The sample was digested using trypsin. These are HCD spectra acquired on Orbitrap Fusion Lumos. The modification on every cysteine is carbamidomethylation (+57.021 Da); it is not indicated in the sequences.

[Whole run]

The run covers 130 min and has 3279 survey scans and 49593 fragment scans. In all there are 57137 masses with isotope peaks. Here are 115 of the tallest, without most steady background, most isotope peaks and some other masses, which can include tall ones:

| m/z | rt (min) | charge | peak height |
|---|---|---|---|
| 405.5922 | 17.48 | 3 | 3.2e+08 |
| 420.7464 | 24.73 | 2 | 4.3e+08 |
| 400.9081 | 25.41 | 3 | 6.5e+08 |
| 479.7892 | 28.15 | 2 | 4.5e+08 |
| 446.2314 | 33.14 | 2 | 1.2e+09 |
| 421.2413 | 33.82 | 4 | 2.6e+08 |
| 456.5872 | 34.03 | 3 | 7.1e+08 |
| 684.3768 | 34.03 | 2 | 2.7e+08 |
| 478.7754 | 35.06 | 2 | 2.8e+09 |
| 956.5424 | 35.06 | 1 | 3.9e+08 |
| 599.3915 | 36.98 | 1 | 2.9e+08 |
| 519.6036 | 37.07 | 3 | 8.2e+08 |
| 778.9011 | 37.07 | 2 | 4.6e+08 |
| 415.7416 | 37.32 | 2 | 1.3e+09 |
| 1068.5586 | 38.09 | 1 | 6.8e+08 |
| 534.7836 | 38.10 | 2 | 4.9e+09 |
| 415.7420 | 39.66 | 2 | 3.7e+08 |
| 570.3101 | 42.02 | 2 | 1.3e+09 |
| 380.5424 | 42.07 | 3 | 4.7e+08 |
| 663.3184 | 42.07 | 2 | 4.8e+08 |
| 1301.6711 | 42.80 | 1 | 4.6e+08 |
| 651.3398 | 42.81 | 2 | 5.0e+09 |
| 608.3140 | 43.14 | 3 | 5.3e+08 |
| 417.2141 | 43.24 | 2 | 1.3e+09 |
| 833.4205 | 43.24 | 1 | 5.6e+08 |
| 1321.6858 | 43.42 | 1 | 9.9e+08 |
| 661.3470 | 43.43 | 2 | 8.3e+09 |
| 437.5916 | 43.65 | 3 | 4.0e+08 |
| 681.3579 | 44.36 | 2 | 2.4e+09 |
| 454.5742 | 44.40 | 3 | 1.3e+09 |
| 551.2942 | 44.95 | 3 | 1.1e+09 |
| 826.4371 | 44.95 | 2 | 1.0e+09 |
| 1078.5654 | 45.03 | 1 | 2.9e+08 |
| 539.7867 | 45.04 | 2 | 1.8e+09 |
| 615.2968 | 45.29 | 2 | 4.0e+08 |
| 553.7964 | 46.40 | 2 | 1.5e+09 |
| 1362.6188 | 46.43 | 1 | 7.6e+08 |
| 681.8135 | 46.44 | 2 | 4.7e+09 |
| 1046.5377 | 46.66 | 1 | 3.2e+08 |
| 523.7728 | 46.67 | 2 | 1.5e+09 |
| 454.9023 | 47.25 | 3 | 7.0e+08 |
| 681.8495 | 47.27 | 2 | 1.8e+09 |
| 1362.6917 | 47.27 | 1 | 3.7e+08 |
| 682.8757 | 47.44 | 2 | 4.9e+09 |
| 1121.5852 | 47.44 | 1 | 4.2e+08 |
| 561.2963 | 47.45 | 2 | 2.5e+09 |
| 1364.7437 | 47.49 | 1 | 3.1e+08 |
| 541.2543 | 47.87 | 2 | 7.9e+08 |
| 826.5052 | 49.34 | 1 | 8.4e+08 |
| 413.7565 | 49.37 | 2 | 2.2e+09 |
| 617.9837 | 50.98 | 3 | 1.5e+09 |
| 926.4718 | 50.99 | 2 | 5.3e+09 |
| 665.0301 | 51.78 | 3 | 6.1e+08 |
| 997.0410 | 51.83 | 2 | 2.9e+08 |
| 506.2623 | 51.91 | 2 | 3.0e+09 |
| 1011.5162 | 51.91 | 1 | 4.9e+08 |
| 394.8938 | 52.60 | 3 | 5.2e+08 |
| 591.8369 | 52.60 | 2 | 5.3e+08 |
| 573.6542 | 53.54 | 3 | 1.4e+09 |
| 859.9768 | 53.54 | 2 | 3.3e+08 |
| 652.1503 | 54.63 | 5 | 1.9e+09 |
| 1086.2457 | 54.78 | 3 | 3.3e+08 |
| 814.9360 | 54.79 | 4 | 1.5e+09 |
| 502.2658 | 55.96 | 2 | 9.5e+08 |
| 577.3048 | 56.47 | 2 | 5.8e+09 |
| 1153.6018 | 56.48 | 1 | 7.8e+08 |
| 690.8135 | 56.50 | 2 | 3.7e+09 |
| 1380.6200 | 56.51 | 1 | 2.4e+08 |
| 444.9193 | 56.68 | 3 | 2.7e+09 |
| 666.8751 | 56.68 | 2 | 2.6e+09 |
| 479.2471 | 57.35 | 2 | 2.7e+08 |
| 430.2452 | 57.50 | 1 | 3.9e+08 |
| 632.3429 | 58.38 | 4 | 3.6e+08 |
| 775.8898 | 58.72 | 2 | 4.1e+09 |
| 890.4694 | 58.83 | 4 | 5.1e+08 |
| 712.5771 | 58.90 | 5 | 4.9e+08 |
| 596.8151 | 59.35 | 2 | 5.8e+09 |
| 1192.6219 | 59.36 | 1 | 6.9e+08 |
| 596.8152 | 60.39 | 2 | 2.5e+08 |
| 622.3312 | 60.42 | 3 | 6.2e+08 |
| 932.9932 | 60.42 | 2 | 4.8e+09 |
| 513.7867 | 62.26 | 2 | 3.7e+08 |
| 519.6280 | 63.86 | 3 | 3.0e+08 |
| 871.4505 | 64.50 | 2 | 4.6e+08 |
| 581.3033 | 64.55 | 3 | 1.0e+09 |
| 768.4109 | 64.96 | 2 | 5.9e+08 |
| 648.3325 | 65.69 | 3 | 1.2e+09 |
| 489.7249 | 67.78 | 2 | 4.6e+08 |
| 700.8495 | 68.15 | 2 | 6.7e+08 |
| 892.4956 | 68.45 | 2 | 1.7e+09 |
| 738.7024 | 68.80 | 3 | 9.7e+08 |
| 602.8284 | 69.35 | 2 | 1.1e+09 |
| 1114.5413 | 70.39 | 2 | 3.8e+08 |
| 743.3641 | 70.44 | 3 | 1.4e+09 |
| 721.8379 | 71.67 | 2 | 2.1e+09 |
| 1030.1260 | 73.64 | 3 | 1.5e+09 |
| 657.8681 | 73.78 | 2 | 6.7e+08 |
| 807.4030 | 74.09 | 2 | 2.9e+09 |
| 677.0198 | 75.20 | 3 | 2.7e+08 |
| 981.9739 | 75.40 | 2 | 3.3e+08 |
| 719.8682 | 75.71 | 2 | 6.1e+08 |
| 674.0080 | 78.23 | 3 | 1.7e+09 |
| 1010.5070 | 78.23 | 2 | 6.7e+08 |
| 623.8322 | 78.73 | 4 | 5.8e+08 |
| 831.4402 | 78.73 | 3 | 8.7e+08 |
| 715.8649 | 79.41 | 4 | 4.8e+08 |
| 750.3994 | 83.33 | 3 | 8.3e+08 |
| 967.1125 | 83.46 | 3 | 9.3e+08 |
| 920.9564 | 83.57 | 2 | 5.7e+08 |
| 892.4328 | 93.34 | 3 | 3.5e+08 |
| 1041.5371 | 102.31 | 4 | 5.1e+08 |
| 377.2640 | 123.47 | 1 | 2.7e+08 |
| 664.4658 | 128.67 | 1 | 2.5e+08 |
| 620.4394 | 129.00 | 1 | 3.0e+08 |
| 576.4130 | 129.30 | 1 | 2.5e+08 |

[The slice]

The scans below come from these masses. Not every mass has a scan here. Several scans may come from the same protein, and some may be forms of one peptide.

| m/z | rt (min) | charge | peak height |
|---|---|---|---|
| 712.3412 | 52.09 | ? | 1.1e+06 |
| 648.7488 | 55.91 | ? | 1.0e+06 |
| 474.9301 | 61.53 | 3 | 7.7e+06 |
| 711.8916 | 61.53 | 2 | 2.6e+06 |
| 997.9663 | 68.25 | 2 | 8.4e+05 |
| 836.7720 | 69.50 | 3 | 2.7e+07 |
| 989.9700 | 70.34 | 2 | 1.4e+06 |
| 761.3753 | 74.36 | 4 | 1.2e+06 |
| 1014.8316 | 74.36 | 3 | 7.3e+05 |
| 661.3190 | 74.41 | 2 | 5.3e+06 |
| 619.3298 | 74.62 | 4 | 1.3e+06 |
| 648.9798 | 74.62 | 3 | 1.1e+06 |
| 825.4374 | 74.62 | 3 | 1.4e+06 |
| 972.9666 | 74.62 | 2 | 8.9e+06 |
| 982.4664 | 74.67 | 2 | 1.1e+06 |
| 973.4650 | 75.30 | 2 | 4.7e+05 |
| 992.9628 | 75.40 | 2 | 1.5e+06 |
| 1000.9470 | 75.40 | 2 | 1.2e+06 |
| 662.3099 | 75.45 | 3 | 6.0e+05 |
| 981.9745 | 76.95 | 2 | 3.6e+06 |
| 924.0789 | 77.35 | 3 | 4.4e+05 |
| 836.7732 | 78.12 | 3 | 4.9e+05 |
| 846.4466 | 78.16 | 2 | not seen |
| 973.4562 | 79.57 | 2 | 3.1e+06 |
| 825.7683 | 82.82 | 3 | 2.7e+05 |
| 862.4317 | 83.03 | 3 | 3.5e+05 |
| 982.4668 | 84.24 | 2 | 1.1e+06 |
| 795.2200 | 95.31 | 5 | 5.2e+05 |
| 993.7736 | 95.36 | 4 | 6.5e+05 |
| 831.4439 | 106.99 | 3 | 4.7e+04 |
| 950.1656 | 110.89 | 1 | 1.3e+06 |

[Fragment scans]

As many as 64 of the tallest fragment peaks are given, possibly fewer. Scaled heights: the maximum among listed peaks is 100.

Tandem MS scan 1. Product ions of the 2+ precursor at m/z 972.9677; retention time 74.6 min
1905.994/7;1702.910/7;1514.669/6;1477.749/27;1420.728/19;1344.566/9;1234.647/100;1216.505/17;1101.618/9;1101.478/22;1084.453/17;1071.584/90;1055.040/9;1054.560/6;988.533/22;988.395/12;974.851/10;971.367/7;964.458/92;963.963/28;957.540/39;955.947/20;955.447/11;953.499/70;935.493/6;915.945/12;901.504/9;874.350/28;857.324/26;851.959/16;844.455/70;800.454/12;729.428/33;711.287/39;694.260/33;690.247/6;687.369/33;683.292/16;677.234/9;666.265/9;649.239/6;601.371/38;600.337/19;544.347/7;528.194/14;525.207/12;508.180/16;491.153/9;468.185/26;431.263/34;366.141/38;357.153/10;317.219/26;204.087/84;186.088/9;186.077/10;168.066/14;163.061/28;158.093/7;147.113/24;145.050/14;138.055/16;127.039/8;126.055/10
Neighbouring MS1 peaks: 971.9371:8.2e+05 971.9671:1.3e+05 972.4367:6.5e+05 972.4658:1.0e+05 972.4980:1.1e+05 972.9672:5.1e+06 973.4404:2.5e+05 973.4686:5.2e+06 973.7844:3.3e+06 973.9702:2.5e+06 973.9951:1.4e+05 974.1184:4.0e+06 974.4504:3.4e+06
Peptide call: NAD(-18.01)GQGWYNLDQGLNGIK, 85%; other, 15%
Labelled peaks: 147.113 -> y1 | 158.093 -> a2 | 186.088 -> b2 | 317.219 -> y3 | 431.263 -> y4 | 468.185 -> b5 | 508.180 -> b6-NH3 | 525.207 -> b6 | 544.347 -> y5 | 601.371 -> y6 | 683.292 -> a7 | 694.260 -> b7-NH3 | 711.287 -> b7 | 729.428 -> y7 | 844.455 -> y8 | 857.324 -> b8-NH3 | 874.350 -> b8 | 915.945 -> y17^2 | 957.540 -> y9 | 963.963 -> p-H2O^2 | 964.458 -> p-NH3^2 | 971.367 -> b9-NH3 | 988.395 -> b9 | 1054.560 -> y10-NH3 | 1071.584 -> y10 | 1084.453 -> b10-NH3 | 1101.478 -> b10 | 1216.505 -> b11 | 1234.647 -> y11 | 1344.566 -> b12 | 1420.728 -> y12 | 1477.749 -> y13 | 1514.669 -> b14

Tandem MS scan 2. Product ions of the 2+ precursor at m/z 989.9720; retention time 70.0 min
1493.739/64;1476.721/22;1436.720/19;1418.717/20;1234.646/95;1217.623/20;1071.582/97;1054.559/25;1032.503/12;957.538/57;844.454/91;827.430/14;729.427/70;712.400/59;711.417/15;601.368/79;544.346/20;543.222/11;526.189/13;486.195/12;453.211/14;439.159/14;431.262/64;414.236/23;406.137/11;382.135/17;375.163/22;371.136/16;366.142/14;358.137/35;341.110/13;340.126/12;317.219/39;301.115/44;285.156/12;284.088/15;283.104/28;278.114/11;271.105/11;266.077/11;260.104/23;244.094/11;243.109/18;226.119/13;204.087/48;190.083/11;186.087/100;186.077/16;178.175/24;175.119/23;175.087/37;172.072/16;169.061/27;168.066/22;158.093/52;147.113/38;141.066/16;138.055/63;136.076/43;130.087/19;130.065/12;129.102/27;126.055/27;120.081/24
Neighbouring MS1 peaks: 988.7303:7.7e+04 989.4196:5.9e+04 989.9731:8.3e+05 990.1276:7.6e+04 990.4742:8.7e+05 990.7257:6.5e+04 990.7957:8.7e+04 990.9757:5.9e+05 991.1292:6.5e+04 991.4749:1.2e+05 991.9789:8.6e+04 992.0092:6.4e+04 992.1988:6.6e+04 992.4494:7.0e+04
Compared with scan 1, this peptide measures about 34.01 Da heavier. Shared peaks include that scan's y4, y5, y6, y7, y8, y9, y10 and y11.
Peptide call: NADGQGW(+15.99)YNLDQGLNGIK, 90%
Labelled peaks: 129.102 -> y1-H2O | 130.087 -> y1-NH3 | 136.076 -> immonium Y | 147.113 -> y1 | 158.093 -> a2 | 169.061 -> b2-NH3 | 172.072 -> int. NG | 186.087 -> b2 | 243.109 -> int. GQG | 244.094 -> int. DQ | 260.104 -> int. GW(+15.99) | 278.114 -> int. YN | 283.104 -> b3-H2O | 284.088 -> b3-NH3 | 285.156 -> int. GLN | 301.115 -> b3 | 317.219 -> y3 | 340.126 -> b4-H2O | 341.110 -> b4-NH3 | 358.137 -> b4 | 414.236 -> y4-NH3 | 431.262 -> y4 | 486.195 -> b5 | 526.189 -> b6-NH3 | 543.222 -> b6 | 544.346 -> y5 | 601.368 -> y6 | 712.400 -> y7-NH3 | 729.427 -> y7 | 827.430 -> y8-NH3 | 844.454 -> y8 | 957.538 -> y9 | 1054.559 -> y10-NH3 | 1071.582 -> y10 | 1217.623 -> y11-NH3 | 1234.646 -> y11 | 1418.717 -> y12-H2O | 1436.720 -> y12 | 1476.721 -> y13-NH3 | 1493.739 -> y13

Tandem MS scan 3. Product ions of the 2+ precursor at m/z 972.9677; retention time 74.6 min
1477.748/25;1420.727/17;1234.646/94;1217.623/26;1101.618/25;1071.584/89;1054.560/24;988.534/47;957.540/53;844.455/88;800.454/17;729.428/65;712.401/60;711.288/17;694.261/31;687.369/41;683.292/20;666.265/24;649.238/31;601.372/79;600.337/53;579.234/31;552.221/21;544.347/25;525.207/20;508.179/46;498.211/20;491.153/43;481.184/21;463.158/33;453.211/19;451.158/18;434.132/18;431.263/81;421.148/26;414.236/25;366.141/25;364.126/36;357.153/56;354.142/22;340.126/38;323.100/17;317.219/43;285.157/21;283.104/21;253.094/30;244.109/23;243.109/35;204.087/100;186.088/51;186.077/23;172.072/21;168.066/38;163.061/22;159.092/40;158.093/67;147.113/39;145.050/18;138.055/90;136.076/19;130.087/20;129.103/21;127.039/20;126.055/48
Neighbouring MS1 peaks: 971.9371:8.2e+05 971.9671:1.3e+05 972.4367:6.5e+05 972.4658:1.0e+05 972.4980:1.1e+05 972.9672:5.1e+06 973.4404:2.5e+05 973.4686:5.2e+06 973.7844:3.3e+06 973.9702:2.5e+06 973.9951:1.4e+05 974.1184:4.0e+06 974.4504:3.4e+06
Same precursor as scan 1 and at about the same time. The peaks in common include that scan's y6, y7, y8, y9, y10, y11, y12 and y13.
Peptide call: NAD(-18.01)GQGWYNLDQGLNGIK, 90%
Labelled peaks: 129.103 -> y1-H2O | 130.087 -> y1-NH3 | 136.076 -> immonium Y | 147.113 -> y1 | 158.093 -> a2 | 159.092 -> immonium W | 172.072 -> int. NG | 186.088 -> b2 | 243.109 -> int. GQG | 244.109 -> int. GW | 283.104 -> b3 | 285.157 -> int. GLN | 317.219 -> y3 | 323.100 -> b4-NH3 | 340.126 -> b4 | 354.142 -> int. AD(-18.01)GQ | 414.236 -> y4-NH3 | 431.263 -> y4 | 451.158 -> b5-NH3 | 508.179 -> b6-NH3 | 525.207 -> b6 | 544.347 -> y5 | 601.372 -> y6 | 683.292 -> a7 | 694.261 -> b7-NH3 | 711.288 -> b7 | 712.401 -> y7-NH3 | 729.428 -> y7 | 844.455 -> y8 | 957.540 -> y9 | 1054.560 -> y10-NH3 | 1071.584 -> y10 | 1217.623 -> y11-NH3 | 1234.646 -> y11 | 1420.727 -> y12 | 1477.748 -> y13

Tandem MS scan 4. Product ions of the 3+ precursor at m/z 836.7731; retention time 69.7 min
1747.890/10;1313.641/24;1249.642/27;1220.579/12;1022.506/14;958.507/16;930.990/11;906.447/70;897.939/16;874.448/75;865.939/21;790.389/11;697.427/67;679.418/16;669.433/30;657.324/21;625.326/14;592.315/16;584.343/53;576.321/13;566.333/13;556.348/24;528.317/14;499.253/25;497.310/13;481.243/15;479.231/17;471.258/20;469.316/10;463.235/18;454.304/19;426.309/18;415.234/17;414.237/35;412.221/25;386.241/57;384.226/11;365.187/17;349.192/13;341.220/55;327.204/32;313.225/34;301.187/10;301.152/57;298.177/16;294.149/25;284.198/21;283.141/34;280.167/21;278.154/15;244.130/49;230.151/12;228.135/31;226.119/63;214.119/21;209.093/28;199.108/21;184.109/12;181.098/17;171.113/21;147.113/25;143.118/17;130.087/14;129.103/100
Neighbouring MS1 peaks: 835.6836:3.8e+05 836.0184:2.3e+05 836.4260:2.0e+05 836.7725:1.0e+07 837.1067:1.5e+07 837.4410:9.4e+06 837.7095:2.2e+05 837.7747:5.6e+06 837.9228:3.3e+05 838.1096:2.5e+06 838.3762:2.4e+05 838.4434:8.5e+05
Peptide call: DKGIGLIPTVNSPGHM(+15.99)DAILNAMK, 80%; DKGIGLIPTVNSPGHMDAILNAM(+15.99)K, 20%
The fragments leave the site open.
Labelled peaks (best match): 129.103 -> y1-H2O | 130.087 -> y1-NH3 | 143.118 -> int. GI-CO | 147.113 -> y1 | 171.113 -> int. GI | 199.108 -> b4-NH3^2 | 214.119 -> int. VN | 226.119 -> b2-H2O | 228.135 -> int. LN | 244.130 -> b2 | 278.154 -> y2 | 280.167 -> int. PTV-H2O | 283.141 -> b3-H2O | 284.198 -> int. IGL | 298.177 -> int. PTV | 301.152 -> b3 | 341.220 -> int. ILN | 349.192 -> y3 | 386.241 -> a4 | 412.221 -> int. PTVN | 414.237 -> b4 | 463.235 -> y4 | 471.258 -> b5 | 499.253 -> int. PTVNS | 556.348 -> a6 | 566.333 -> b6-H2O | 576.321 -> y5 | 584.343 -> b6 | 625.326 -> y12-CH4SO^2 | 657.324 -> y12^2 | 669.433 -> a7 | 679.418 -> b7-H2O | 697.427 -> b7 | 865.939 -> b17-H2O^2 | 874.448 -> y17-CH4SO^2 | 897.939 -> y17-NH3^2 | 906.447 -> y17^2 | 958.507 -> y9-CH4SO | 1022.506 -> y9 | 1249.642 -> y12-CH4SO | 1313.641 -> y12 | 1747.890 -> y17-CH4SO

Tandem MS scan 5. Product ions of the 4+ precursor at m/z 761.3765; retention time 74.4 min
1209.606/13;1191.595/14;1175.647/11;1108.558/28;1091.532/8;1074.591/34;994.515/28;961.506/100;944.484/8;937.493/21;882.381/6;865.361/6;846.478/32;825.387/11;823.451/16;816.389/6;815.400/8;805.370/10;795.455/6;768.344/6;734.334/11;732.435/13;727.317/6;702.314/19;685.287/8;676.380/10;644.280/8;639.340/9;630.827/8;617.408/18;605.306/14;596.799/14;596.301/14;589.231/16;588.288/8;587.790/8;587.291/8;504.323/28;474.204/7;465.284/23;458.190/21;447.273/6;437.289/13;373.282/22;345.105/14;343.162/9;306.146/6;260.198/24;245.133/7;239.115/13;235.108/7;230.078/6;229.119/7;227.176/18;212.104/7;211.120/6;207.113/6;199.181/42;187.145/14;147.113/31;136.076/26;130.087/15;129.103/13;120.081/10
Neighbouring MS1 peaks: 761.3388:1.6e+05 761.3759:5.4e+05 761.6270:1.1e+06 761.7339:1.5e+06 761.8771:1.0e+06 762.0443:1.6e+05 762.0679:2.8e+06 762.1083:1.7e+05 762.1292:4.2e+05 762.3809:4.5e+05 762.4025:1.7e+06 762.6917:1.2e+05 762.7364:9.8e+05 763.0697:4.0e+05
Peptide call: YAAYFAKKTEIFNIGLDEYANDATDAK, 90%
Labelled peaks: 120.081 -> immonium F | 129.103 -> y1-H2O | 130.087 -> y1-NH3 | 136.076 -> immonium Y | 147.113 -> y1 | 207.113 -> a2 | 235.108 -> b2 | 306.146 -> b3 | 734.334 -> y7 | 805.370 -> y8
Apparently also in the isolation window: IITHPNFNGNTLDNDIMLIK/3 at m/z 761.73, with 227.176 -> b2 | 260.198 -> y2 | 373.282 -> y3 | 465.284 -> b4 | 504.323 -> y4 | 617.408 -> y5 | 676.380 -> b6 | 732.435 -> y6 | 823.451 -> b7 | 846.478 -> y7 | 937.493 -> b8 | 961.506 -> y8 | 994.515 -> b9 | 1074.591 -> y9 | 1108.558 -> b10 | 1209.606 -> b11

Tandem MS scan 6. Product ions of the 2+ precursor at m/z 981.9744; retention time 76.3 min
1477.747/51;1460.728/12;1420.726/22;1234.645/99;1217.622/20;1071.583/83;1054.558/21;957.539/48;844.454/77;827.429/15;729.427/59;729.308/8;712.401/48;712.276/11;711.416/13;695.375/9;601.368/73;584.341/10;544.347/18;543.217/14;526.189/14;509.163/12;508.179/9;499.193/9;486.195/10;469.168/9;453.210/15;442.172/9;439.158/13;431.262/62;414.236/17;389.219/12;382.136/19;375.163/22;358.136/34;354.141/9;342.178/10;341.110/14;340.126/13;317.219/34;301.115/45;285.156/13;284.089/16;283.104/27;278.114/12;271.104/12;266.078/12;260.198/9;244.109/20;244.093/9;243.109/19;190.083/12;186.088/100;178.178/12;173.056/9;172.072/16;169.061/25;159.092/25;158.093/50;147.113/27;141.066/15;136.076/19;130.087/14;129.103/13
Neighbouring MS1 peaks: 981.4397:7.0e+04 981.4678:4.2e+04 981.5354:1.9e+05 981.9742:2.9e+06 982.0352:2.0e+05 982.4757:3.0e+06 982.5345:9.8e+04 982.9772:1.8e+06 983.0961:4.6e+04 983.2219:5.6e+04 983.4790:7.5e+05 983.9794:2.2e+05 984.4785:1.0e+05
Relative to scan 2, the neutral mass is about 16.00 Da lighter. Recurring here: that scan's y4, y5, y6, y7, y8, y9, y10 and y11. Shifted by that mass: scan 2's y12 to 1420.726, y13 to 1477.747.
Peptide call: NADGQGWYNLDQGLNGIK, 99%
Labelled peaks: 129.103 -> y1-H2O | 130.087 -> y1-NH3 | 136.076 -> immonium Y | 147.113 -> y1 | 158.093 -> a2 | 159.092 -> immonium W | 169.061 -> b2-NH3 | 172.072 -> int. NG | 173.056 -> int. DG | 186.088 -> b2 | 243.109 -> int. GQG | 244.093 -> int. DQ | 244.109 -> int. GW | 260.198 -> y2 | 278.114 -> int. YN | 283.104 -> b3-H2O | 284.089 -> b3-NH3 | 285.156 -> int. GLN | 301.115 -> b3 | 317.219 -> y3 | 340.126 -> b4-H2O | 341.110 -> b4-NH3 | 342.178 -> int. GLNG | 358.136 -> b4 | 414.236 -> y4-NH3 | 431.262 -> y4 | 469.168 -> b5-NH3 | 486.195 -> b5 | 526.189 -> b6-NH3 | 543.217 -> b6 | 544.347 -> y5 | 584.341 -> y6-NH3 | 601.368 -> y6 | 712.276 -> b7-NH3 | 712.401 -> y7-NH3 | 729.427 -> y7 | 827.429 -> y8-NH3 | 844.454 -> y8 | 957.539 -> y9 | 1054.558 -> y10-NH3 | 1071.583 -> y10 | 1217.622 -> y11-NH3 | 1234.645 -> y11 | 1420.726 -> y12 | 1460.728 -> y13-NH3 | 1477.747 -> y13

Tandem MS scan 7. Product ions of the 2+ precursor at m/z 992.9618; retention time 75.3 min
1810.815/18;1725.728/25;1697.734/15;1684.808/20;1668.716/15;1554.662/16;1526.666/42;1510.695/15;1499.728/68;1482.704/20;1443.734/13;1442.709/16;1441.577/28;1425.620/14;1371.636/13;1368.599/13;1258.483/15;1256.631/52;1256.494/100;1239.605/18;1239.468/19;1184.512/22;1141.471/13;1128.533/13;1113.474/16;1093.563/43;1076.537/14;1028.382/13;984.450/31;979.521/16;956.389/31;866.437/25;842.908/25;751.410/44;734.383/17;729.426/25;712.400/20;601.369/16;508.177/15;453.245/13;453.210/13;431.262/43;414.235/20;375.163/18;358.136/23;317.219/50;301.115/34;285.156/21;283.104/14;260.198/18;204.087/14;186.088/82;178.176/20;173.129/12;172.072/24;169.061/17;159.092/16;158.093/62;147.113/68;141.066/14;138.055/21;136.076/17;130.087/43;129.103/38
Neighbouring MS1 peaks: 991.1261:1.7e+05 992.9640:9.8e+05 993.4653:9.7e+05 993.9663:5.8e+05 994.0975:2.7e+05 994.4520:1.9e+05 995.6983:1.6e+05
Relative to scan 6, the neutral mass is about 21.97 Da heavier. Shared peaks include that scan's b3, b4, y1, y2, y3, y4, y6 and y7. Shifted by that mass: scan 6's y8 to 866.437, y9 to 979.521, y10 to 1093.563, y11 to 1256.631, y12 to 1442.709.
Peptide call: NADGQGWYNLDQGLNGIK plus a sodium ion in place of a proton (+21.982 Da), site not determined, 90%
Labelled peaks: 129.103 -> y1-H2O | 130.087 -> y1-NH3 | 136.076 -> immonium Y | 147.113 -> y1 | 158.093 -> a2 | 159.092 -> immonium W | 169.061 -> b2-NH3 | 172.072 -> int. NG | 186.088 -> b2 | 260.198 -> y2 | 283.104 -> b3-H2O | 285.156 -> int. GLN | 301.115 -> b3 | 317.219 -> y3 | 358.136 -> b4 | 414.235 -> y4-NH3 | 431.262 -> y4 | 601.369 -> y6 | 712.400 -> y7-NH3 | 729.426 -> y7 | 842.908 -> y15^2 | 866.437 -> y8 | 979.521 -> y9 | 984.450 -> p-NH3^2 | 1076.537 -> y10-NH3 | 1093.563 -> y10 | 1239.468 -> b11-NH3 | 1239.605 -> y11-NH3 | 1256.494 -> b11 | 1256.631 -> y11 | 1441.577 -> b13 | 1442.709 -> y12 | 1482.704 -> y13-NH3 | 1499.728 -> y13 | 1526.666 -> a14 | 1554.662 -> b14 | 1668.716 -> b15 | 1684.808 -> y15 | 1697.734 -> a16 | 1725.728 -> b16

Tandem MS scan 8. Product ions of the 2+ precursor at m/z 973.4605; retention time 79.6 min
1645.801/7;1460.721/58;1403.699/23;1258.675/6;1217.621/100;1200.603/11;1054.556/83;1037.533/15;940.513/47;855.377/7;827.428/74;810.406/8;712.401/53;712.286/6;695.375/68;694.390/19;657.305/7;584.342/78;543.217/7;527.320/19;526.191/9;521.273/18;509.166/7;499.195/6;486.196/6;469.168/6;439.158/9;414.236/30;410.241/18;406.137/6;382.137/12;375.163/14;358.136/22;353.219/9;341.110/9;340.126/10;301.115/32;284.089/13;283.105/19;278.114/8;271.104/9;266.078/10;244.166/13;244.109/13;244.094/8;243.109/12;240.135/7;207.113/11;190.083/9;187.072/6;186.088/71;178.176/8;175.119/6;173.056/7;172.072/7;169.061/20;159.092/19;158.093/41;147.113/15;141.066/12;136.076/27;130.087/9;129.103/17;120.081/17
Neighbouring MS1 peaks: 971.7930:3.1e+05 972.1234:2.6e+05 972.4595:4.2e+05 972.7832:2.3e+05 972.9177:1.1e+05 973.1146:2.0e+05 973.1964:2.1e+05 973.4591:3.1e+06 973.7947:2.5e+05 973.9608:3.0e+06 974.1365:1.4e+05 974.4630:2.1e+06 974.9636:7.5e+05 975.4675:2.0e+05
Compared with scan 6, the neutral mass is about 17.03 Da lighter. Recurring here: scan 6's b2, b3, b4, b5, b6 and y1. Shifted by that mass: scan 6's y4 to 414.236, y5 to 527.320, y6 to 584.342, y7 to 712.401, y8 to 827.428.
Peptide call: NADGQGWYNLDQGLN(-17.03)GIK, 70%; other, 30%
Labelled peaks: 129.103 -> y1-H2O | 130.087 -> y1-NH3 | 136.076 -> immonium Y | 147.113 -> y1 | 158.093 -> a2 | 159.092 -> immonium W | 169.061 -> b2-NH3 | 173.056 -> int. DG | 186.088 -> b2 | 187.072 -> int. AD | 243.109 -> int. GQG | 244.094 -> int. DQ | 244.109 -> int. GW | 278.114 -> int. YN | 283.105 -> b3-H2O | 284.089 -> b3-NH3 | 301.115 -> b3 | 340.126 -> b4-H2O | 341.110 -> b4-NH3 | 358.136 -> b4 | 414.236 -> y4 | 469.168 -> b5-NH3 | 486.196 -> b5 | 526.191 -> b6-NH3 | 527.320 -> y5 | 543.217 -> b6 | 584.342 -> y6 | 695.375 -> y7-NH3 | 712.401 -> y7 | 810.406 -> y8-NH3 | 827.428 -> y8 | 940.513 -> y9 | 1037.533 -> y10-NH3 | 1054.556 -> y10 | 1200.603 -> y11-NH3 | 1217.621 -> y11 | 1403.699 -> y12 | 1460.721 -> y13 | 1645.801 -> y15

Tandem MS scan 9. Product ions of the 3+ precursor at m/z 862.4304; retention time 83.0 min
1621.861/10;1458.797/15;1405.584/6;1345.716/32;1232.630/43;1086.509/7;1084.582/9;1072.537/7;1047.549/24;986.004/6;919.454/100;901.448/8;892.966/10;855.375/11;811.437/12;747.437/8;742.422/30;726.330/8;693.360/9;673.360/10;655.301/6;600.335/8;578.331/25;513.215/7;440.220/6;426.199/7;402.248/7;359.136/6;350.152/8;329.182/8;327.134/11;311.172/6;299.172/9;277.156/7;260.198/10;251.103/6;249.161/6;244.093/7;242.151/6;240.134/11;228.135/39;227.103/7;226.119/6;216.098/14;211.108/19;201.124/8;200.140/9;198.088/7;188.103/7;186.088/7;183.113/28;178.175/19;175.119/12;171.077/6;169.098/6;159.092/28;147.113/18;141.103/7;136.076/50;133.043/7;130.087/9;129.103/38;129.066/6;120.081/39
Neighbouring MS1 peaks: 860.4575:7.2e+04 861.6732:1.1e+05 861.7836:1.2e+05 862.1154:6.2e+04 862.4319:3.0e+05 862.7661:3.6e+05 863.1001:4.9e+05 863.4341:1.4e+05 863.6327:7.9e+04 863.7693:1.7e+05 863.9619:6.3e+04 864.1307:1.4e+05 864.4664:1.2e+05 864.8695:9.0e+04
Peptide call: LNTNGDWYYILGQKPEDGGGFLK, 99%
Labelled peaks: 120.081 -> immonium F | 129.103 -> y1-H2O | 130.087 -> y1-NH3 | 136.076 -> immonium Y | 147.113 -> y1 | 159.092 -> immonium W | 186.088 -> int. GQ | 188.103 -> int. NT-CO | 198.088 -> int. NT-H2O | 200.140 -> a2 | 211.108 -> b2-NH3 | 216.098 -> int. NT | 227.103 -> int. PE | 228.135 -> b2 | 249.161 -> int. YI-CO | 260.198 -> y2 | 277.156 -> int. YI | 299.172 -> int. LGQ | 311.172 -> b3-H2O | 327.134 -> int. YY | 329.182 -> b3 | 350.152 -> int. WY | 359.136 -> int. GDW | 426.199 -> b4-NH3 | 440.220 -> int. YYI | 513.215 -> int. WYY | 578.331 -> y6 | 673.360 -> y13^2 | 693.360 -> y7 | 811.437 -> y15^2 | 892.966 -> y16^2 | 901.448 -> y9-H2O | 919.454 -> y9 | 986.004 -> y17^2 | 1047.549 -> y10 | 1232.630 -> y12 | 1345.716 -> y13 | 1458.797 -> y14 | 1621.861 -> y15

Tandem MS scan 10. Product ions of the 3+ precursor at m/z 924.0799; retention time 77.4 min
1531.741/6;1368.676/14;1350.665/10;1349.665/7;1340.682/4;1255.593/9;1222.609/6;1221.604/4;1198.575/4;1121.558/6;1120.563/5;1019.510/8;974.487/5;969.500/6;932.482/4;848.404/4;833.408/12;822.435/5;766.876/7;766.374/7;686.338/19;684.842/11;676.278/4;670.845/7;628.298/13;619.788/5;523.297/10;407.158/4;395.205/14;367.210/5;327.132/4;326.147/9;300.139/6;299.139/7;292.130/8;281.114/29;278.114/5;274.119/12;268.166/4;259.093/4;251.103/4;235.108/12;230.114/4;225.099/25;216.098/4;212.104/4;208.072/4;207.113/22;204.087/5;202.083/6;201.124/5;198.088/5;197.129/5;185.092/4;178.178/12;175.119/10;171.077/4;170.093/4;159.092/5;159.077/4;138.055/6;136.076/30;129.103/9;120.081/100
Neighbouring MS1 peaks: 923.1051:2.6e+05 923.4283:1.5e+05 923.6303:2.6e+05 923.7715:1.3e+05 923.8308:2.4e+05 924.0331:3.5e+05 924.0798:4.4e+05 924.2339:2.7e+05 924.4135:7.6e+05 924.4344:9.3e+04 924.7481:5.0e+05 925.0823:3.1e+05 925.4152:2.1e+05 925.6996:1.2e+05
Peptide call: SHGLKPMAFNDGIYYNSDTSFGSFD, 90%
Labelled peaks: 120.081 -> immonium F | 136.076 -> immonium Y | 202.083 -> int. NS | 207.113 -> int. SF-CO | 225.099 -> b2 | 235.108 -> int. SF | 274.119 -> int. SFG-H2O | 278.114 -> int. YN | 281.114 -> y2 | 292.130 -> int. SFG | 300.139 -> int. PMA | 367.210 -> a4 | 395.205 -> b4 | 407.158 -> y4-H2O | 523.297 -> b5 | 619.788 -> b12-NH3^2 | 628.298 -> b12^2 | 676.278 -> int. PMAFND | 684.842 -> b13^2 | 766.374 -> b14^2 | 766.876 -> b14^2+i | 822.435 -> b8 | 969.500 -> b9 | 1198.575 -> b11 | 1255.593 -> b12 | 1340.682 -> a13 | 1350.665 -> b13-H2O | 1368.676 -> b13 | 1531.741 -> b14

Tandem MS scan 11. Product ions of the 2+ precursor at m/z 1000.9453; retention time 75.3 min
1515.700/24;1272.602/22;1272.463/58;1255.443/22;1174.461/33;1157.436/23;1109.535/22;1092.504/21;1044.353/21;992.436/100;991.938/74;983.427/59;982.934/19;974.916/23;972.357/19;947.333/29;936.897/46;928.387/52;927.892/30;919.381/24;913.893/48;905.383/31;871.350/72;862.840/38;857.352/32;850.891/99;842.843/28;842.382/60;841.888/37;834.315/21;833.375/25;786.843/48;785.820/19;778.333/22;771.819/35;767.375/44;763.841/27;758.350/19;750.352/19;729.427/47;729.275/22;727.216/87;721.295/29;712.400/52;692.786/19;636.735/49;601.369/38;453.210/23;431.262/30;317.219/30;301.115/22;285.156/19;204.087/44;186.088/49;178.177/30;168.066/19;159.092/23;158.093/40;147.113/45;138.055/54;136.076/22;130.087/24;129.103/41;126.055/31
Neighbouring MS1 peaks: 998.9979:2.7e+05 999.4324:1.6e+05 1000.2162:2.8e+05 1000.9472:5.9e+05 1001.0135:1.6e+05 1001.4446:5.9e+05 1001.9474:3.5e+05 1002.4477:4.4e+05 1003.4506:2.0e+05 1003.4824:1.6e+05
Peptide call: no reliable match

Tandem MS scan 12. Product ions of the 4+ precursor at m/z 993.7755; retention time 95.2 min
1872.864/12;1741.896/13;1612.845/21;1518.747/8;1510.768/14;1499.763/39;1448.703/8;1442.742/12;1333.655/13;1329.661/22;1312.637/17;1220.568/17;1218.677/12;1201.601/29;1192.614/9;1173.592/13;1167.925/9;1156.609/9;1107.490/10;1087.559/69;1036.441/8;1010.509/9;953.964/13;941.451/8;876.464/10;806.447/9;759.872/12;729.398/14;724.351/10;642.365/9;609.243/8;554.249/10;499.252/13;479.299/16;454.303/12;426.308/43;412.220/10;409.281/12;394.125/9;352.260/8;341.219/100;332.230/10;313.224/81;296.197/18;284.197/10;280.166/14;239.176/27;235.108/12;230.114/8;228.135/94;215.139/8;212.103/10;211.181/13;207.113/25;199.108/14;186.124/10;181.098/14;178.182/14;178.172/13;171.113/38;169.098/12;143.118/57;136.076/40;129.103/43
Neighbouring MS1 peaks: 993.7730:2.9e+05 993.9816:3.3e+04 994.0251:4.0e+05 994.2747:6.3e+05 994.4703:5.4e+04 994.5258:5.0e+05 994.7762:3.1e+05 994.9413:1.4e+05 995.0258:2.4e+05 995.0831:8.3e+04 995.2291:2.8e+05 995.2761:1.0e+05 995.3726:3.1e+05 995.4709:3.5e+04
Peptide call: GIGLIPTVNSPGHMDAILNAMKELGIQNPNFSYFGKK, 90%
Labelled peaks: 129.103 -> y1-H2O | 136.076 -> immonium Y | 143.118 -> a2 | 171.113 -> b2 | 181.098 -> int. PT-H2O | 186.124 -> int. GK | 199.108 -> int. PT | 207.113 -> int. FS-CO | 212.103 -> int. NP | 228.135 -> b3 | 235.108 -> int. FS | 284.197 -> int. IGL | 313.224 -> a4 | 332.230 -> y3 | 341.219 -> b4 | 412.220 -> int. PTVN | 426.308 -> a5 | 454.303 -> b5 | 479.299 -> y4 | 499.252 -> int. PTVNS | 609.243 -> int. PGHMDA | 642.365 -> y5 | 729.398 -> y6 | 876.464 -> y7 | 1087.559 -> y9 | 1173.592 -> y32^3 | 1201.601 -> y10 | 1312.637 -> y11-NH3 | 1329.661 -> y11 | 1442.742 -> y12 | 1499.763 -> y13 | 1510.768 -> y27^2 | 1612.845 -> y14 | 1741.896 -> y15

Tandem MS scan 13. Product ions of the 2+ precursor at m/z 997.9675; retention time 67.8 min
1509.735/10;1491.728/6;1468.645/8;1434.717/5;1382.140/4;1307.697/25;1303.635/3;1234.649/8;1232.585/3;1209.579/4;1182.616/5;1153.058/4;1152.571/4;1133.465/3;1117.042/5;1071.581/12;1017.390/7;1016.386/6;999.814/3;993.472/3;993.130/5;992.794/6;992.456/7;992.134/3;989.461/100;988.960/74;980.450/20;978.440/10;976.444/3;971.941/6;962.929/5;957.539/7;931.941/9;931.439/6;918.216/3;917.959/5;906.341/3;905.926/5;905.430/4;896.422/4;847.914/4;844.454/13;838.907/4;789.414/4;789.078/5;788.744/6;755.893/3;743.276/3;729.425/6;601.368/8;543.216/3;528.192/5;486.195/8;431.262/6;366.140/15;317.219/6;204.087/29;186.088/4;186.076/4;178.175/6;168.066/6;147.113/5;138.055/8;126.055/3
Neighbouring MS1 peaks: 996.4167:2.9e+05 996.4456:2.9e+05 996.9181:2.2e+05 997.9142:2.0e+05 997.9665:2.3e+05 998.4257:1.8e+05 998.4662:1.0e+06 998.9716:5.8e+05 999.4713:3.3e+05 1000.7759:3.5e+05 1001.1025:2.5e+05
Relative to scan 6, this peptide measures about 31.99 Da heavier. Shared peaks include that scan's y3, y4, y6, y7, y8, y9, y10 and y11. Moved by the same mass: that scan's y13 to 1509.735.
Peptide call: NADGQGW(+31.99)YNLDQGLNGIK, 90%
Labelled peaks: 147.113 -> y1 | 186.088 -> b2 | 317.219 -> y3 | 431.262 -> y4 | 486.195 -> b5 | 543.216 -> b6 | 601.368 -> y6 | 729.425 -> y7 | 743.276 -> b7-H2O | 838.907 -> y15-H2O^2 | 844.454 -> y8 | 847.914 -> y15^2 | 896.422 -> y16-H2O^2 | 905.430 -> y16^2 | 905.926 -> y16^2+i | 906.341 -> b8-H2O | 931.941 -> y17-H2O^2 | 957.539 -> y9 | 988.960 -> p-H2O^2 | 989.461 -> p-NH3^2 | 1071.581 -> y10 | 1133.465 -> b10-H2O | 1234.649 -> y11 | 1434.717 -> y12-H2O | 1491.728 -> y13-H2O | 1509.735 -> y13

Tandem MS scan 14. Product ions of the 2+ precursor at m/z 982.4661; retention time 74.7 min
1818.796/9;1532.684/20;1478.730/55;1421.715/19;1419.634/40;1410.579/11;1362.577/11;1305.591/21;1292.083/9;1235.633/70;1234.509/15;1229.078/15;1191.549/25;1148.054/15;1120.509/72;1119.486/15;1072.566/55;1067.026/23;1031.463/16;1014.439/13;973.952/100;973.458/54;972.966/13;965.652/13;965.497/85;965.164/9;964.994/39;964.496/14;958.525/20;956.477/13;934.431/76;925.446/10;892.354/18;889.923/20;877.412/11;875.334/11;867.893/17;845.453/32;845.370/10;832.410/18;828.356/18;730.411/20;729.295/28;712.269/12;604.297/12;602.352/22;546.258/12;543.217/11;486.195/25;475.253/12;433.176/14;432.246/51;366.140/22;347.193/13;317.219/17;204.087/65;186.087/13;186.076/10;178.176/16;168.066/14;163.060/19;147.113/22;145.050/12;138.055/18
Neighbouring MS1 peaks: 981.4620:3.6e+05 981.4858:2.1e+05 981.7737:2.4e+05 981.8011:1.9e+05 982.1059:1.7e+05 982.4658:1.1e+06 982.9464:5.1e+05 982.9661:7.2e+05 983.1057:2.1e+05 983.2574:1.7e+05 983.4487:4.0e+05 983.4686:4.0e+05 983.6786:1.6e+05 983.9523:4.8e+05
Against scan 6, the neutral mass is about 0.98 Da heavier. Recurring here: that scan's b2, b5, b6, y1 and y3. Shifted by that mass: scan 6's y4 to 432.246, y6 to 602.352, y7 to 730.411, y9 to 958.525, y10 to 1072.566.
Peptide call: NADGQGWYNLDQGLN(+0.98)GIK, 99%
Labelled peaks: 147.113 -> y1 | 186.087 -> b2 | 317.219 -> y3 | 432.246 -> y4 | 486.195 -> b5 | 543.217 -> b6 | 602.352 -> y6 | 712.269 -> b7-NH3 | 729.295 -> b7 | 730.411 -> y7 | 832.410 -> y15^2 | 875.334 -> b8-NH3 | 889.923 -> y16^2 | 892.354 -> b8 | 925.446 -> y17^2 | 958.525 -> y9 | 973.458 -> p-H2O^2 | 973.952 -> p-NH3^2 | 1072.566 -> y10 | 1119.486 -> b10 | 1234.509 -> b11 | 1235.633 -> y11 | 1362.577 -> b12 | 1421.715 -> y12 | 1478.730 -> y13 | 1532.684 -> b14

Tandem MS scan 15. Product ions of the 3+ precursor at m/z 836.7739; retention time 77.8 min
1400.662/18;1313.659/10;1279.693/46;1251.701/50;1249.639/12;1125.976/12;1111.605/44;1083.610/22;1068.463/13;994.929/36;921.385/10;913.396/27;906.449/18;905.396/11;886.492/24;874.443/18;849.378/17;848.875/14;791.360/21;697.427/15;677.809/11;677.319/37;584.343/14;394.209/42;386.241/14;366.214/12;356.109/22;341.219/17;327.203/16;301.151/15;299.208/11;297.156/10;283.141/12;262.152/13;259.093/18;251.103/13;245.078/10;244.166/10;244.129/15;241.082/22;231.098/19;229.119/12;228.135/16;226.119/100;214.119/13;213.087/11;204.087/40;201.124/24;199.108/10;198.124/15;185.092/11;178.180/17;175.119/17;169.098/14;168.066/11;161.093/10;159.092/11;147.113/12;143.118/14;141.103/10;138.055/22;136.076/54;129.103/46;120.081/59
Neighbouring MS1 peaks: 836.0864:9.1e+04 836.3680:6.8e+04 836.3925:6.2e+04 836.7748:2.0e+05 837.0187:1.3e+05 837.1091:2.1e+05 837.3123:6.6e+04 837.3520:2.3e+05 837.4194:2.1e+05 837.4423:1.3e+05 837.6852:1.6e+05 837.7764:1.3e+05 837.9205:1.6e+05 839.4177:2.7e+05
Peptide call: DKGIGLIPTVNSPGHM(+15.99)DAILNAMK, 60%; DKGIGLIPTVNSPGHMDAILNAM(+15.99)K, 30%
The fragments leave the site open.
Labelled peaks (best match): 129.103 -> y1-H2O | 147.113 -> y1 | 199.108 -> b4-NH3^2 | 226.119 -> b2-H2O | 244.129 -> b2 | 283.141 -> b3-H2O | 301.151 -> b3 | 584.343 -> b6 | 697.427 -> b7 | 874.443 -> y17-CH4SO^2 | 906.449 -> y17^2 | 1249.639 -> y12-CH4SO | 1400.662 -> y13

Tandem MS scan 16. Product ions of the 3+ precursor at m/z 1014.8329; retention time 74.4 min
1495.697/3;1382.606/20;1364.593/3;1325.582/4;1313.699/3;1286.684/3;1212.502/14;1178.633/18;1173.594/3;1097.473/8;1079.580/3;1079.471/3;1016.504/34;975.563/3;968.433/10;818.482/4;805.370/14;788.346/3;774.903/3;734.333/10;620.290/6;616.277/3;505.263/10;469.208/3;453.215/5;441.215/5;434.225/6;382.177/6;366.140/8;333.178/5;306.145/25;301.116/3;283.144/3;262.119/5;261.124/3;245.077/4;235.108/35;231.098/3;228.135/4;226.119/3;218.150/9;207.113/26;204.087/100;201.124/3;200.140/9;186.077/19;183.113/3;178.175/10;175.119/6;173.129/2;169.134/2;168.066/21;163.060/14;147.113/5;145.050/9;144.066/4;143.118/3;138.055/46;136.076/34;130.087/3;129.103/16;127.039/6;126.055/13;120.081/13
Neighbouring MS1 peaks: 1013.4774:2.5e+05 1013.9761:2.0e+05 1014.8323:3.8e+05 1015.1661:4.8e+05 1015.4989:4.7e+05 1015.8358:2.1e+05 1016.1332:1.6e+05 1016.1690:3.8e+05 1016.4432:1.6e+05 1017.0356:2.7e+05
Same neutral mass as scan 5, at another charge and at about the same time. Shared peaks include that scan's b2, b3, y1, y7 and y8.
Peptide call: YAAYFAKKTEIFNIGLDEYANDATDAK, 99%
Labelled peaks: 120.081 -> immonium F | 129.103 -> y1-H2O | 130.087 -> y1-NH3 | 136.076 -> immonium Y | 147.113 -> y1 | 200.140 -> y2-H2O | 201.124 -> y2-NH3 | 207.113 -> a2 | 218.150 -> y2 | 228.135 -> int. NI | 231.098 -> int. TE | 235.108 -> b2 | 245.077 -> int. DE | 262.119 -> int. FN | 301.116 -> int. AND | 306.145 -> b3 | 333.178 -> y3 | 382.177 -> int. AYF | 434.225 -> y4 | 441.215 -> a4 | 453.215 -> int. AAYF | 469.208 -> b4 | 505.263 -> y5 | 616.277 -> b5 | 620.290 -> y6 | 734.333 -> y7 | 788.346 -> y8-NH3 | 805.370 -> y8 | 968.433 -> y9 | 1079.471 -> y10-H2O | 1097.473 -> y10 | 1173.594 -> b10 | 1212.502 -> y11 | 1286.684 -> b11 | 1325.582 -> y12 | 1364.593 -> y13-H2O | 1382.606 -> y13 | 1495.697 -> y14

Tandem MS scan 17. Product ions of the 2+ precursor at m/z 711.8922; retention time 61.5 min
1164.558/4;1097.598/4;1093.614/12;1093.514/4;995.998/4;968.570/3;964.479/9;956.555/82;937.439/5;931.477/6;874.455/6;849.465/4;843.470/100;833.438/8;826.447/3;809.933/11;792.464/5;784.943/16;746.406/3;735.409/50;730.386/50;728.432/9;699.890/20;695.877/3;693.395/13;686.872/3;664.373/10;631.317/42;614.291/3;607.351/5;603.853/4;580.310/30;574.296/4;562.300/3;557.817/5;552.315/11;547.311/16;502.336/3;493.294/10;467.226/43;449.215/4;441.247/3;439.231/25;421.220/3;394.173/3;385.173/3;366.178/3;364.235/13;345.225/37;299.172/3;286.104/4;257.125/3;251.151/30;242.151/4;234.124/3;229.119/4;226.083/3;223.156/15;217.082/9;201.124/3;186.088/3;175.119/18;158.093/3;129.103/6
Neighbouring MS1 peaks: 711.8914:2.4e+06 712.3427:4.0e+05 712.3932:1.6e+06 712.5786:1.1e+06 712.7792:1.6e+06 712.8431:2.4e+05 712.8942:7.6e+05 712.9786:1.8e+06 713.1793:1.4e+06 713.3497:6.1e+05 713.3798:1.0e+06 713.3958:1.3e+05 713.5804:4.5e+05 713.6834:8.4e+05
Peptide call: TDLHLLVGNDGLR, 99%
Labelled peaks: 158.093 -> y1-NH3 | 175.119 -> y1 | 201.124 -> int. DL-CO | 217.082 -> b2 | 223.156 -> int. LH-CO | 229.119 -> int. DL | 251.151 -> int. LH | 345.225 -> y3 | 364.235 -> int. LHL | 366.178 -> int. DLH | 439.231 -> a4 | 449.215 -> b4-H2O | 467.226 -> b4 | 547.311 -> y10^2 | 552.315 -> a5 | 562.300 -> b5-H2O | 574.296 -> y5 | 580.310 -> b5 | 603.853 -> y11^2 | 614.291 -> y6-NH3 | 631.317 -> y6 | 693.395 -> b6 | 730.386 -> y7 | 792.464 -> b7 | 826.447 -> y8-NH3 | 843.470 -> y8 | 956.555 -> y9 | 1093.614 -> y10

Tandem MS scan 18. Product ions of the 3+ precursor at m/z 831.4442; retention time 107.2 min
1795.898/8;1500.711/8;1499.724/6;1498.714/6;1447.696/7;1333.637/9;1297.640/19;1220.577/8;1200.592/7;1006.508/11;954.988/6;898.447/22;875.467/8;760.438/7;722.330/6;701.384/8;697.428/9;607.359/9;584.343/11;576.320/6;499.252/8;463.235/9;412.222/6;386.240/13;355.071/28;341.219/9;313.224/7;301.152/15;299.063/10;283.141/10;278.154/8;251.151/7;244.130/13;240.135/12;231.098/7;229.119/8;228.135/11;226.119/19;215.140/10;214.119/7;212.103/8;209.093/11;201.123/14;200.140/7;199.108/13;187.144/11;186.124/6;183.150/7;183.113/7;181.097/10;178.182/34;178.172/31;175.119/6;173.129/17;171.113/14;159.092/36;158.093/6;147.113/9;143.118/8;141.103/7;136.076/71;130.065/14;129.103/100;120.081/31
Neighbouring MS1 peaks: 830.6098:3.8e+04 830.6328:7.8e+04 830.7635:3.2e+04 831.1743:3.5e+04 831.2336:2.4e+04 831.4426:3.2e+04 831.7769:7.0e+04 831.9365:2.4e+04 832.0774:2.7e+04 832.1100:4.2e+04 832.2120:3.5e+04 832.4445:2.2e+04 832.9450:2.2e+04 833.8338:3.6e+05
Peptide call: DKGIGLIPTVNSPGHMDAILNAMK, 99%
Labelled peaks: 129.103 -> y1-H2O | 147.113 -> y1 | 199.108 -> b4-NH3^2 | 226.119 -> b2-H2O | 228.135 -> int. GIG | 244.130 -> b2 | 278.154 -> y2 | 283.141 -> b3-H2O | 301.152 -> b3 | 341.219 -> int. ILN | 412.222 -> int. PTVN | 463.235 -> y4 | 499.252 -> int. PTVNS | 576.320 -> y5 | 584.343 -> b6 | 697.428 -> b7 | 760.438 -> y7 | 875.467 -> y8 | 898.447 -> y17^2 | 954.988 -> y18^2 | 1006.508 -> y9 | 1200.592 -> y11 | 1297.640 -> y12 | 1498.714 -> y14 | 1499.724 -> y14+i | 1795.898 -> y17

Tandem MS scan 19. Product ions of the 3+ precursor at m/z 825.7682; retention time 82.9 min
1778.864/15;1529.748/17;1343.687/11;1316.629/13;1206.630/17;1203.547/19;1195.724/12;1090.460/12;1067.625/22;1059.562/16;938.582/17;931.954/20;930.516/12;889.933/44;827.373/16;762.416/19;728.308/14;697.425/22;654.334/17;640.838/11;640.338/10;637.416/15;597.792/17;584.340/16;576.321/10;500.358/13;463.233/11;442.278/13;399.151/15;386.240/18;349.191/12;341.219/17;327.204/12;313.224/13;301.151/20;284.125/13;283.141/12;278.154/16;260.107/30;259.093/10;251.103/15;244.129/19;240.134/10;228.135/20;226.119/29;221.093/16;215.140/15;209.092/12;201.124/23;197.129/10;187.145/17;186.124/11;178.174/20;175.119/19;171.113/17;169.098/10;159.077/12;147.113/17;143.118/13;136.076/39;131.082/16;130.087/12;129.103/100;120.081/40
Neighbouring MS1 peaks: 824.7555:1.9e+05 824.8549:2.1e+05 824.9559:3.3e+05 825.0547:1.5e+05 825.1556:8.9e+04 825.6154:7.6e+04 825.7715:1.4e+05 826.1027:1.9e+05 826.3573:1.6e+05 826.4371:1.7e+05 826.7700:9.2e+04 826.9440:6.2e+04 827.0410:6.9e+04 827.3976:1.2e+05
Peptide call: DKGIGLIPTVN(-17.03)SPGHMDAILNAMK, 30%; other, 70%
Labelled peaks: 129.103 -> y1-H2O | 130.087 -> y1-NH3 | 147.113 -> y1 | 226.119 -> b2-H2O | 228.135 -> int. GIG | 244.129 -> b2 | 278.154 -> y2 | 283.141 -> b3-H2O | 284.125 -> b3-NH3 | 301.151 -> b3 | 341.219 -> int. ILN | 349.191 -> y3 | 463.233 -> y4 | 576.321 -> y5 | 584.340 -> b6 | 697.425 -> b7 | 889.933 -> y17^2 | 1778.864 -> y17

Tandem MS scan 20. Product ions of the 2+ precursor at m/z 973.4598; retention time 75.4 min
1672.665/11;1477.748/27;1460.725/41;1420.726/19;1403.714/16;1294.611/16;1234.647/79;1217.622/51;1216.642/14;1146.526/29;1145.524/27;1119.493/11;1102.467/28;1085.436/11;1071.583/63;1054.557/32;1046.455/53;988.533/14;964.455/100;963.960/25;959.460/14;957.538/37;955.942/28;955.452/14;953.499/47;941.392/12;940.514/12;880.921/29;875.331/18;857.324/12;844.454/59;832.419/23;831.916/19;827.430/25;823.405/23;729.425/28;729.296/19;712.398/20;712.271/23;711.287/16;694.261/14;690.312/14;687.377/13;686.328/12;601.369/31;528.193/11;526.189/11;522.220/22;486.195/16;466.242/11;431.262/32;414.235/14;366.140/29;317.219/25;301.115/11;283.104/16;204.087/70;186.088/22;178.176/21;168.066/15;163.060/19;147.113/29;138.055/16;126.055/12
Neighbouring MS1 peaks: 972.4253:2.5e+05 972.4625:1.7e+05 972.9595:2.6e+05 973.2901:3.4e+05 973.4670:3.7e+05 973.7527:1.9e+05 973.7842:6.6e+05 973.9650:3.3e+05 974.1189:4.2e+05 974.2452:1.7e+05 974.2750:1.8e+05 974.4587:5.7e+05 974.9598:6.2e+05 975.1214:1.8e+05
Peptide call: NADGQ(-17.03)GWYNLDQGLNGIK, 30%; other, 70%
Labelled peaks: 147.113 -> y1 | 186.088 -> b2 | 283.104 -> b3-H2O | 301.115 -> b3 | 317.219 -> y3 | 414.235 -> y4-NH3 | 431.262 -> y4 | 526.189 -> b6 | 601.369 -> y6 | 694.261 -> b7-H2O | 712.271 -> b7 | 712.398 -> y7-NH3 | 729.425 -> y7 | 823.405 -> y15^2 | 827.430 -> y8-NH3 | 844.454 -> y8 | 857.324 -> b8-H2O | 875.331 -> b8 | 880.921 -> y16^2 | 940.514 -> y9-NH3 | 957.538 -> y9 | 964.455 -> p-H2O^2 | 1054.557 -> y10-NH3 | 1071.583 -> y10 | 1085.436 -> b10-NH3 | 1102.467 -> b10 | 1216.642 -> y11-H2O | 1217.622 -> y11-NH3 | 1234.647 -> y11 | 1420.726 -> y12 | 1460.725 -> y13-NH3 | 1477.748 -> y13

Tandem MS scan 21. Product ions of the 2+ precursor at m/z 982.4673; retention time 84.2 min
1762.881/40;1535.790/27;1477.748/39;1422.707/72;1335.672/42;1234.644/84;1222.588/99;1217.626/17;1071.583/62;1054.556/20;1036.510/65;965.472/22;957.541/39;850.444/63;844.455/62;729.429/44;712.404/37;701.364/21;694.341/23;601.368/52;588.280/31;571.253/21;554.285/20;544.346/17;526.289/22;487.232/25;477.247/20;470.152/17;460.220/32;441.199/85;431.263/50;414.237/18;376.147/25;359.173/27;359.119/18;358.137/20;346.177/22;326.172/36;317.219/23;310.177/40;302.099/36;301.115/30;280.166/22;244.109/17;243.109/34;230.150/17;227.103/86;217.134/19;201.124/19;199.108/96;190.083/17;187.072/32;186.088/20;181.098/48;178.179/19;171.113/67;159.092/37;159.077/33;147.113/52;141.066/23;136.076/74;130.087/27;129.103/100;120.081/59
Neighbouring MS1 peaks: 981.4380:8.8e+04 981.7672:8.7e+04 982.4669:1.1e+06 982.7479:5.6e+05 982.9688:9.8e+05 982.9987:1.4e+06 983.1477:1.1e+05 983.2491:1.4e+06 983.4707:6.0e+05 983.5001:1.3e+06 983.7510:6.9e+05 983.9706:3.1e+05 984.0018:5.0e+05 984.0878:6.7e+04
Compared with scan 6, this peptide measures about 0.99 Da heavier. Shared peaks include scan 6's y5, y6, y7, y8, y9, y10, y11 and y13. Shifted by that mass: scan 6's b2 to 187.072, b3 to 302.099, b4 to 359.119.
Peptide call: N(+0.98)ADGQGWYNLDQGLNGIK, 70%; NADGQ(+0.98)GWYNLDQGLNGIK, 25%
The fragments leave the site open.
Labelled peaks (best match): 129.103 -> y1-H2O | 130.087 -> y1-NH3 | 136.076 -> immonium Y | 147.113 -> y1 | 159.077 -> a2 | 159.092 -> immonium W | 187.072 -> b2 | 243.109 -> int. GQG | 301.115 -> int. DGQ | 302.099 -> b3 | 317.219 -> y3 | 358.137 -> int. DGQG | 359.119 -> b4 | 414.237 -> y4-NH3 | 431.263 -> y4 | 470.152 -> b5-NH3 | 544.346 -> y5 | 601.368 -> y6 | 712.404 -> y7-NH3 | 729.429 -> y7 | 844.455 -> y8 | 957.541 -> y9 | 1054.556 -> y10-NH3 | 1071.583 -> y10 | 1217.626 -> y11-NH3 | 1234.644 -> y11 | 1477.748 -> y13

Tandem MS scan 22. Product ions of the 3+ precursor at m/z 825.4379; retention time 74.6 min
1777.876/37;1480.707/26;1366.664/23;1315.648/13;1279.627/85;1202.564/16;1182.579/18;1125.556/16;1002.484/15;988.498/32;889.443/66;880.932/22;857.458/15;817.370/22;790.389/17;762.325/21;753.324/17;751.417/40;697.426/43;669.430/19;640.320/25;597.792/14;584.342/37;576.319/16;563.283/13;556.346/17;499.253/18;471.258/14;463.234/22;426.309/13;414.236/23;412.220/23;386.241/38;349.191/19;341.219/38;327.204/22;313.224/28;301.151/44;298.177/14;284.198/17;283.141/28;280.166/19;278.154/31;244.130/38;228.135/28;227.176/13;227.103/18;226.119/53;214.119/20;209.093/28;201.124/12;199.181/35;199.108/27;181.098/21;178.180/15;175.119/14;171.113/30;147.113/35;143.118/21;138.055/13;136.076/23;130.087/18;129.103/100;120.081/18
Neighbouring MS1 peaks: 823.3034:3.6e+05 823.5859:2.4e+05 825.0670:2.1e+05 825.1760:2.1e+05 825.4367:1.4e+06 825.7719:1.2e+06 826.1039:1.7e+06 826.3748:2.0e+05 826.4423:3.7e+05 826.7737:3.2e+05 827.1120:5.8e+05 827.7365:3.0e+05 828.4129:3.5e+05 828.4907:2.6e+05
Against scan 18, this peptide measures about 18.02 Da lighter. The peaks in common include scan 18's b2, b3, b6, b7, y1, y2, y4 and y5. Moved by the same mass: that scan's y8 to 857.458, y9 to 988.498, y11 to 1182.579, y12 to 1279.627, y14 to 1480.707.
Peptide call: DKGIGLIPTVNSPGHMD(-18.01)AILNAMK, 85%; other, 15%
Labelled peaks: 129.103 -> y1-H2O | 130.087 -> y1-NH3 | 143.118 -> int. GI-CO | 147.113 -> y1 | 171.113 -> int. GI | 199.108 -> b4-NH3^2 | 199.181 -> int. LI-CO | 201.124 -> int. TV | 214.119 -> int. VN | 226.119 -> b2-H2O | 227.103 -> b2-NH3 | 227.176 -> int. LI | 228.135 -> int. LN | 244.130 -> b2 | 278.154 -> y2 | 280.166 -> int. PTV-H2O | 283.141 -> b3-H2O | 284.198 -> int. IGL | 298.177 -> int. PTV | 301.151 -> b3 | 341.219 -> int. ILN | 349.191 -> y3 | 386.241 -> a4 | 412.220 -> int. PTVN | 414.236 -> b4 | 463.234 -> y4 | 471.258 -> b5 | 499.253 -> int. PTVNS | 556.346 -> a6 | 563.283 -> y10^2 | 576.319 -> y5 | 584.342 -> b6 | 640.320 -> y12^2 | 669.430 -> a7 | 697.426 -> b7 | 790.389 -> y15^2 | 857.458 -> y8 | 880.932 -> y17-NH3^2 | 889.443 -> y17^2 | 988.498 -> y9 | 1125.556 -> y10 | 1182.579 -> y11 | 1279.627 -> y12 | 1366.664 -> y13 | 1480.707 -> y14 | 1777.876 -> y17

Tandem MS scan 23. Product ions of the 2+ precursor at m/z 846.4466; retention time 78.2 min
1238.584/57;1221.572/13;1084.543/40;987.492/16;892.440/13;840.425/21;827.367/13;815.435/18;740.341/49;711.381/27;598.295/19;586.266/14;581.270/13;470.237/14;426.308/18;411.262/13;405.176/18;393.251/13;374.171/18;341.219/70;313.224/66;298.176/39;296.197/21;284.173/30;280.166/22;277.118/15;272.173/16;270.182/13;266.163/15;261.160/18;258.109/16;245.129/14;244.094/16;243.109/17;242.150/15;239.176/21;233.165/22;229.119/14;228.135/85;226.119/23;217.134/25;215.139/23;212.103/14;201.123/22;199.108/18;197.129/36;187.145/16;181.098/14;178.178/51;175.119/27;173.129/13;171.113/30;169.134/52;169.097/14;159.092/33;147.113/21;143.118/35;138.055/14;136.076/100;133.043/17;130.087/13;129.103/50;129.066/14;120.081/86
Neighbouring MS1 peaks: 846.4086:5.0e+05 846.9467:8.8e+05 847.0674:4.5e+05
Relative to scan 12, this peptide measures about 2280.19 Da lighter. Shared peaks include that scan's b2, b3 and b4.
Peptide call: GIGLIPTVNSPGHMDAI, 90%
Labelled peaks: 143.118 -> a2 | 171.113 -> b2 | 228.135 -> b3 | 280.166 -> int. PTV-H2O | 298.176 -> int. PTV | 313.224 -> a4 | 341.219 -> b4 | 411.262 -> int. IPTV | 586.266 -> y5 | 740.341 -> y7 | 827.367 -> y8 | 1238.584 -> y12

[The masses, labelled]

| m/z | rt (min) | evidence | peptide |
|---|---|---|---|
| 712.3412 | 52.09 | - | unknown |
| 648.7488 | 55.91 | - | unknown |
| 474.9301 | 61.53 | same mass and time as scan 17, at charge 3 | TDLHLLVGNDGLR |
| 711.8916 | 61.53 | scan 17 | TDLHLLVGNDGLR |
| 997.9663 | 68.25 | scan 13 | NADGQGW(+31.99)YNLDQGLNGIK |
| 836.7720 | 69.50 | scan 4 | DKGIGLIPTVNSPGHM(+15.99)DAILNAMK (site uncertain) |
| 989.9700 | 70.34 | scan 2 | NADGQGW(+15.99)YNLDQGLNGIK |
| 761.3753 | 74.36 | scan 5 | YAAYFAKKTEIFNIGLDEYANDATDAK |
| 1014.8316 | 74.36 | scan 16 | YAAYFAKKTEIFNIGLDEYANDATDAK |
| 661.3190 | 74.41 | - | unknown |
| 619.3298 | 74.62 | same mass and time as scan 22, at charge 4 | DKGIGLIPTVNSPGHMD(-18.01)AILNAMK |
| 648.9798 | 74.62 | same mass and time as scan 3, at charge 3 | NAD(-18.01)GQGWYNLDQGLNGIK |
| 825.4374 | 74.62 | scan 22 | DKGIGLIPTVNSPGHMD(-18.01)AILNAMK |
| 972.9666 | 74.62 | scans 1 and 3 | NAD(-18.01)GQGWYNLDQGLNGIK |
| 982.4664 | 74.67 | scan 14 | NADGQGWYNLDQGLN(+0.98)GIK |
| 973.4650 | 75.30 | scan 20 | NADGQ(-17.03)GWYNLDQGLNGIK (only a guess) |
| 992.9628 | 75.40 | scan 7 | NADGQGWYNLDQGLNGIK with a sodium ion in place of a proton (+21.982 Da); the site is not settled |
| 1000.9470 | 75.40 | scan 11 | unknown |
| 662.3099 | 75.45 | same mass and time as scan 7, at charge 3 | NADGQGWYNLDQGLNGIK with a sodium ion in place of a proton (+21.982 Da) (unlocalised) |
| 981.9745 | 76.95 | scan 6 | NADGQGWYNLDQGLNGIK |
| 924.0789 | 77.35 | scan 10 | SHGLKPMAFNDGIYYNSDTSFGSFD |
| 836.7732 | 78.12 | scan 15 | DKGIGLIPTVNSPGHM(+15.99)DAILNAMK (site uncertain) |
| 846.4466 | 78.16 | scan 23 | GIGLIPTVNSPGHMDAI |
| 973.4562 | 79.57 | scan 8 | NADGQGWYNLDQGLN(-17.03)GIK (uncertain) |
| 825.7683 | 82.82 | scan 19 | DKGIGLIPTVN(-17.03)SPGHMDAILNAMK (only a guess) |
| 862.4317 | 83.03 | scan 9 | LNTNGDWYYILGQKPEDGGGFLK |
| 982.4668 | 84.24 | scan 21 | N(+0.98)ADGQGWYNLDQGLNGIK (site uncertain) |
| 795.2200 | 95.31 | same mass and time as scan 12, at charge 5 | GIGLIPTVNSPGHMDAILNAMKELGIQNPNFSYFGKK |
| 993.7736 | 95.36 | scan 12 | GIGLIPTVNSPGHMDAILNAMKELGIQNPNFSYFGKK |
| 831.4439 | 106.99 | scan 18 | DKGIGLIPTVNSPGHMDAILNAMK |
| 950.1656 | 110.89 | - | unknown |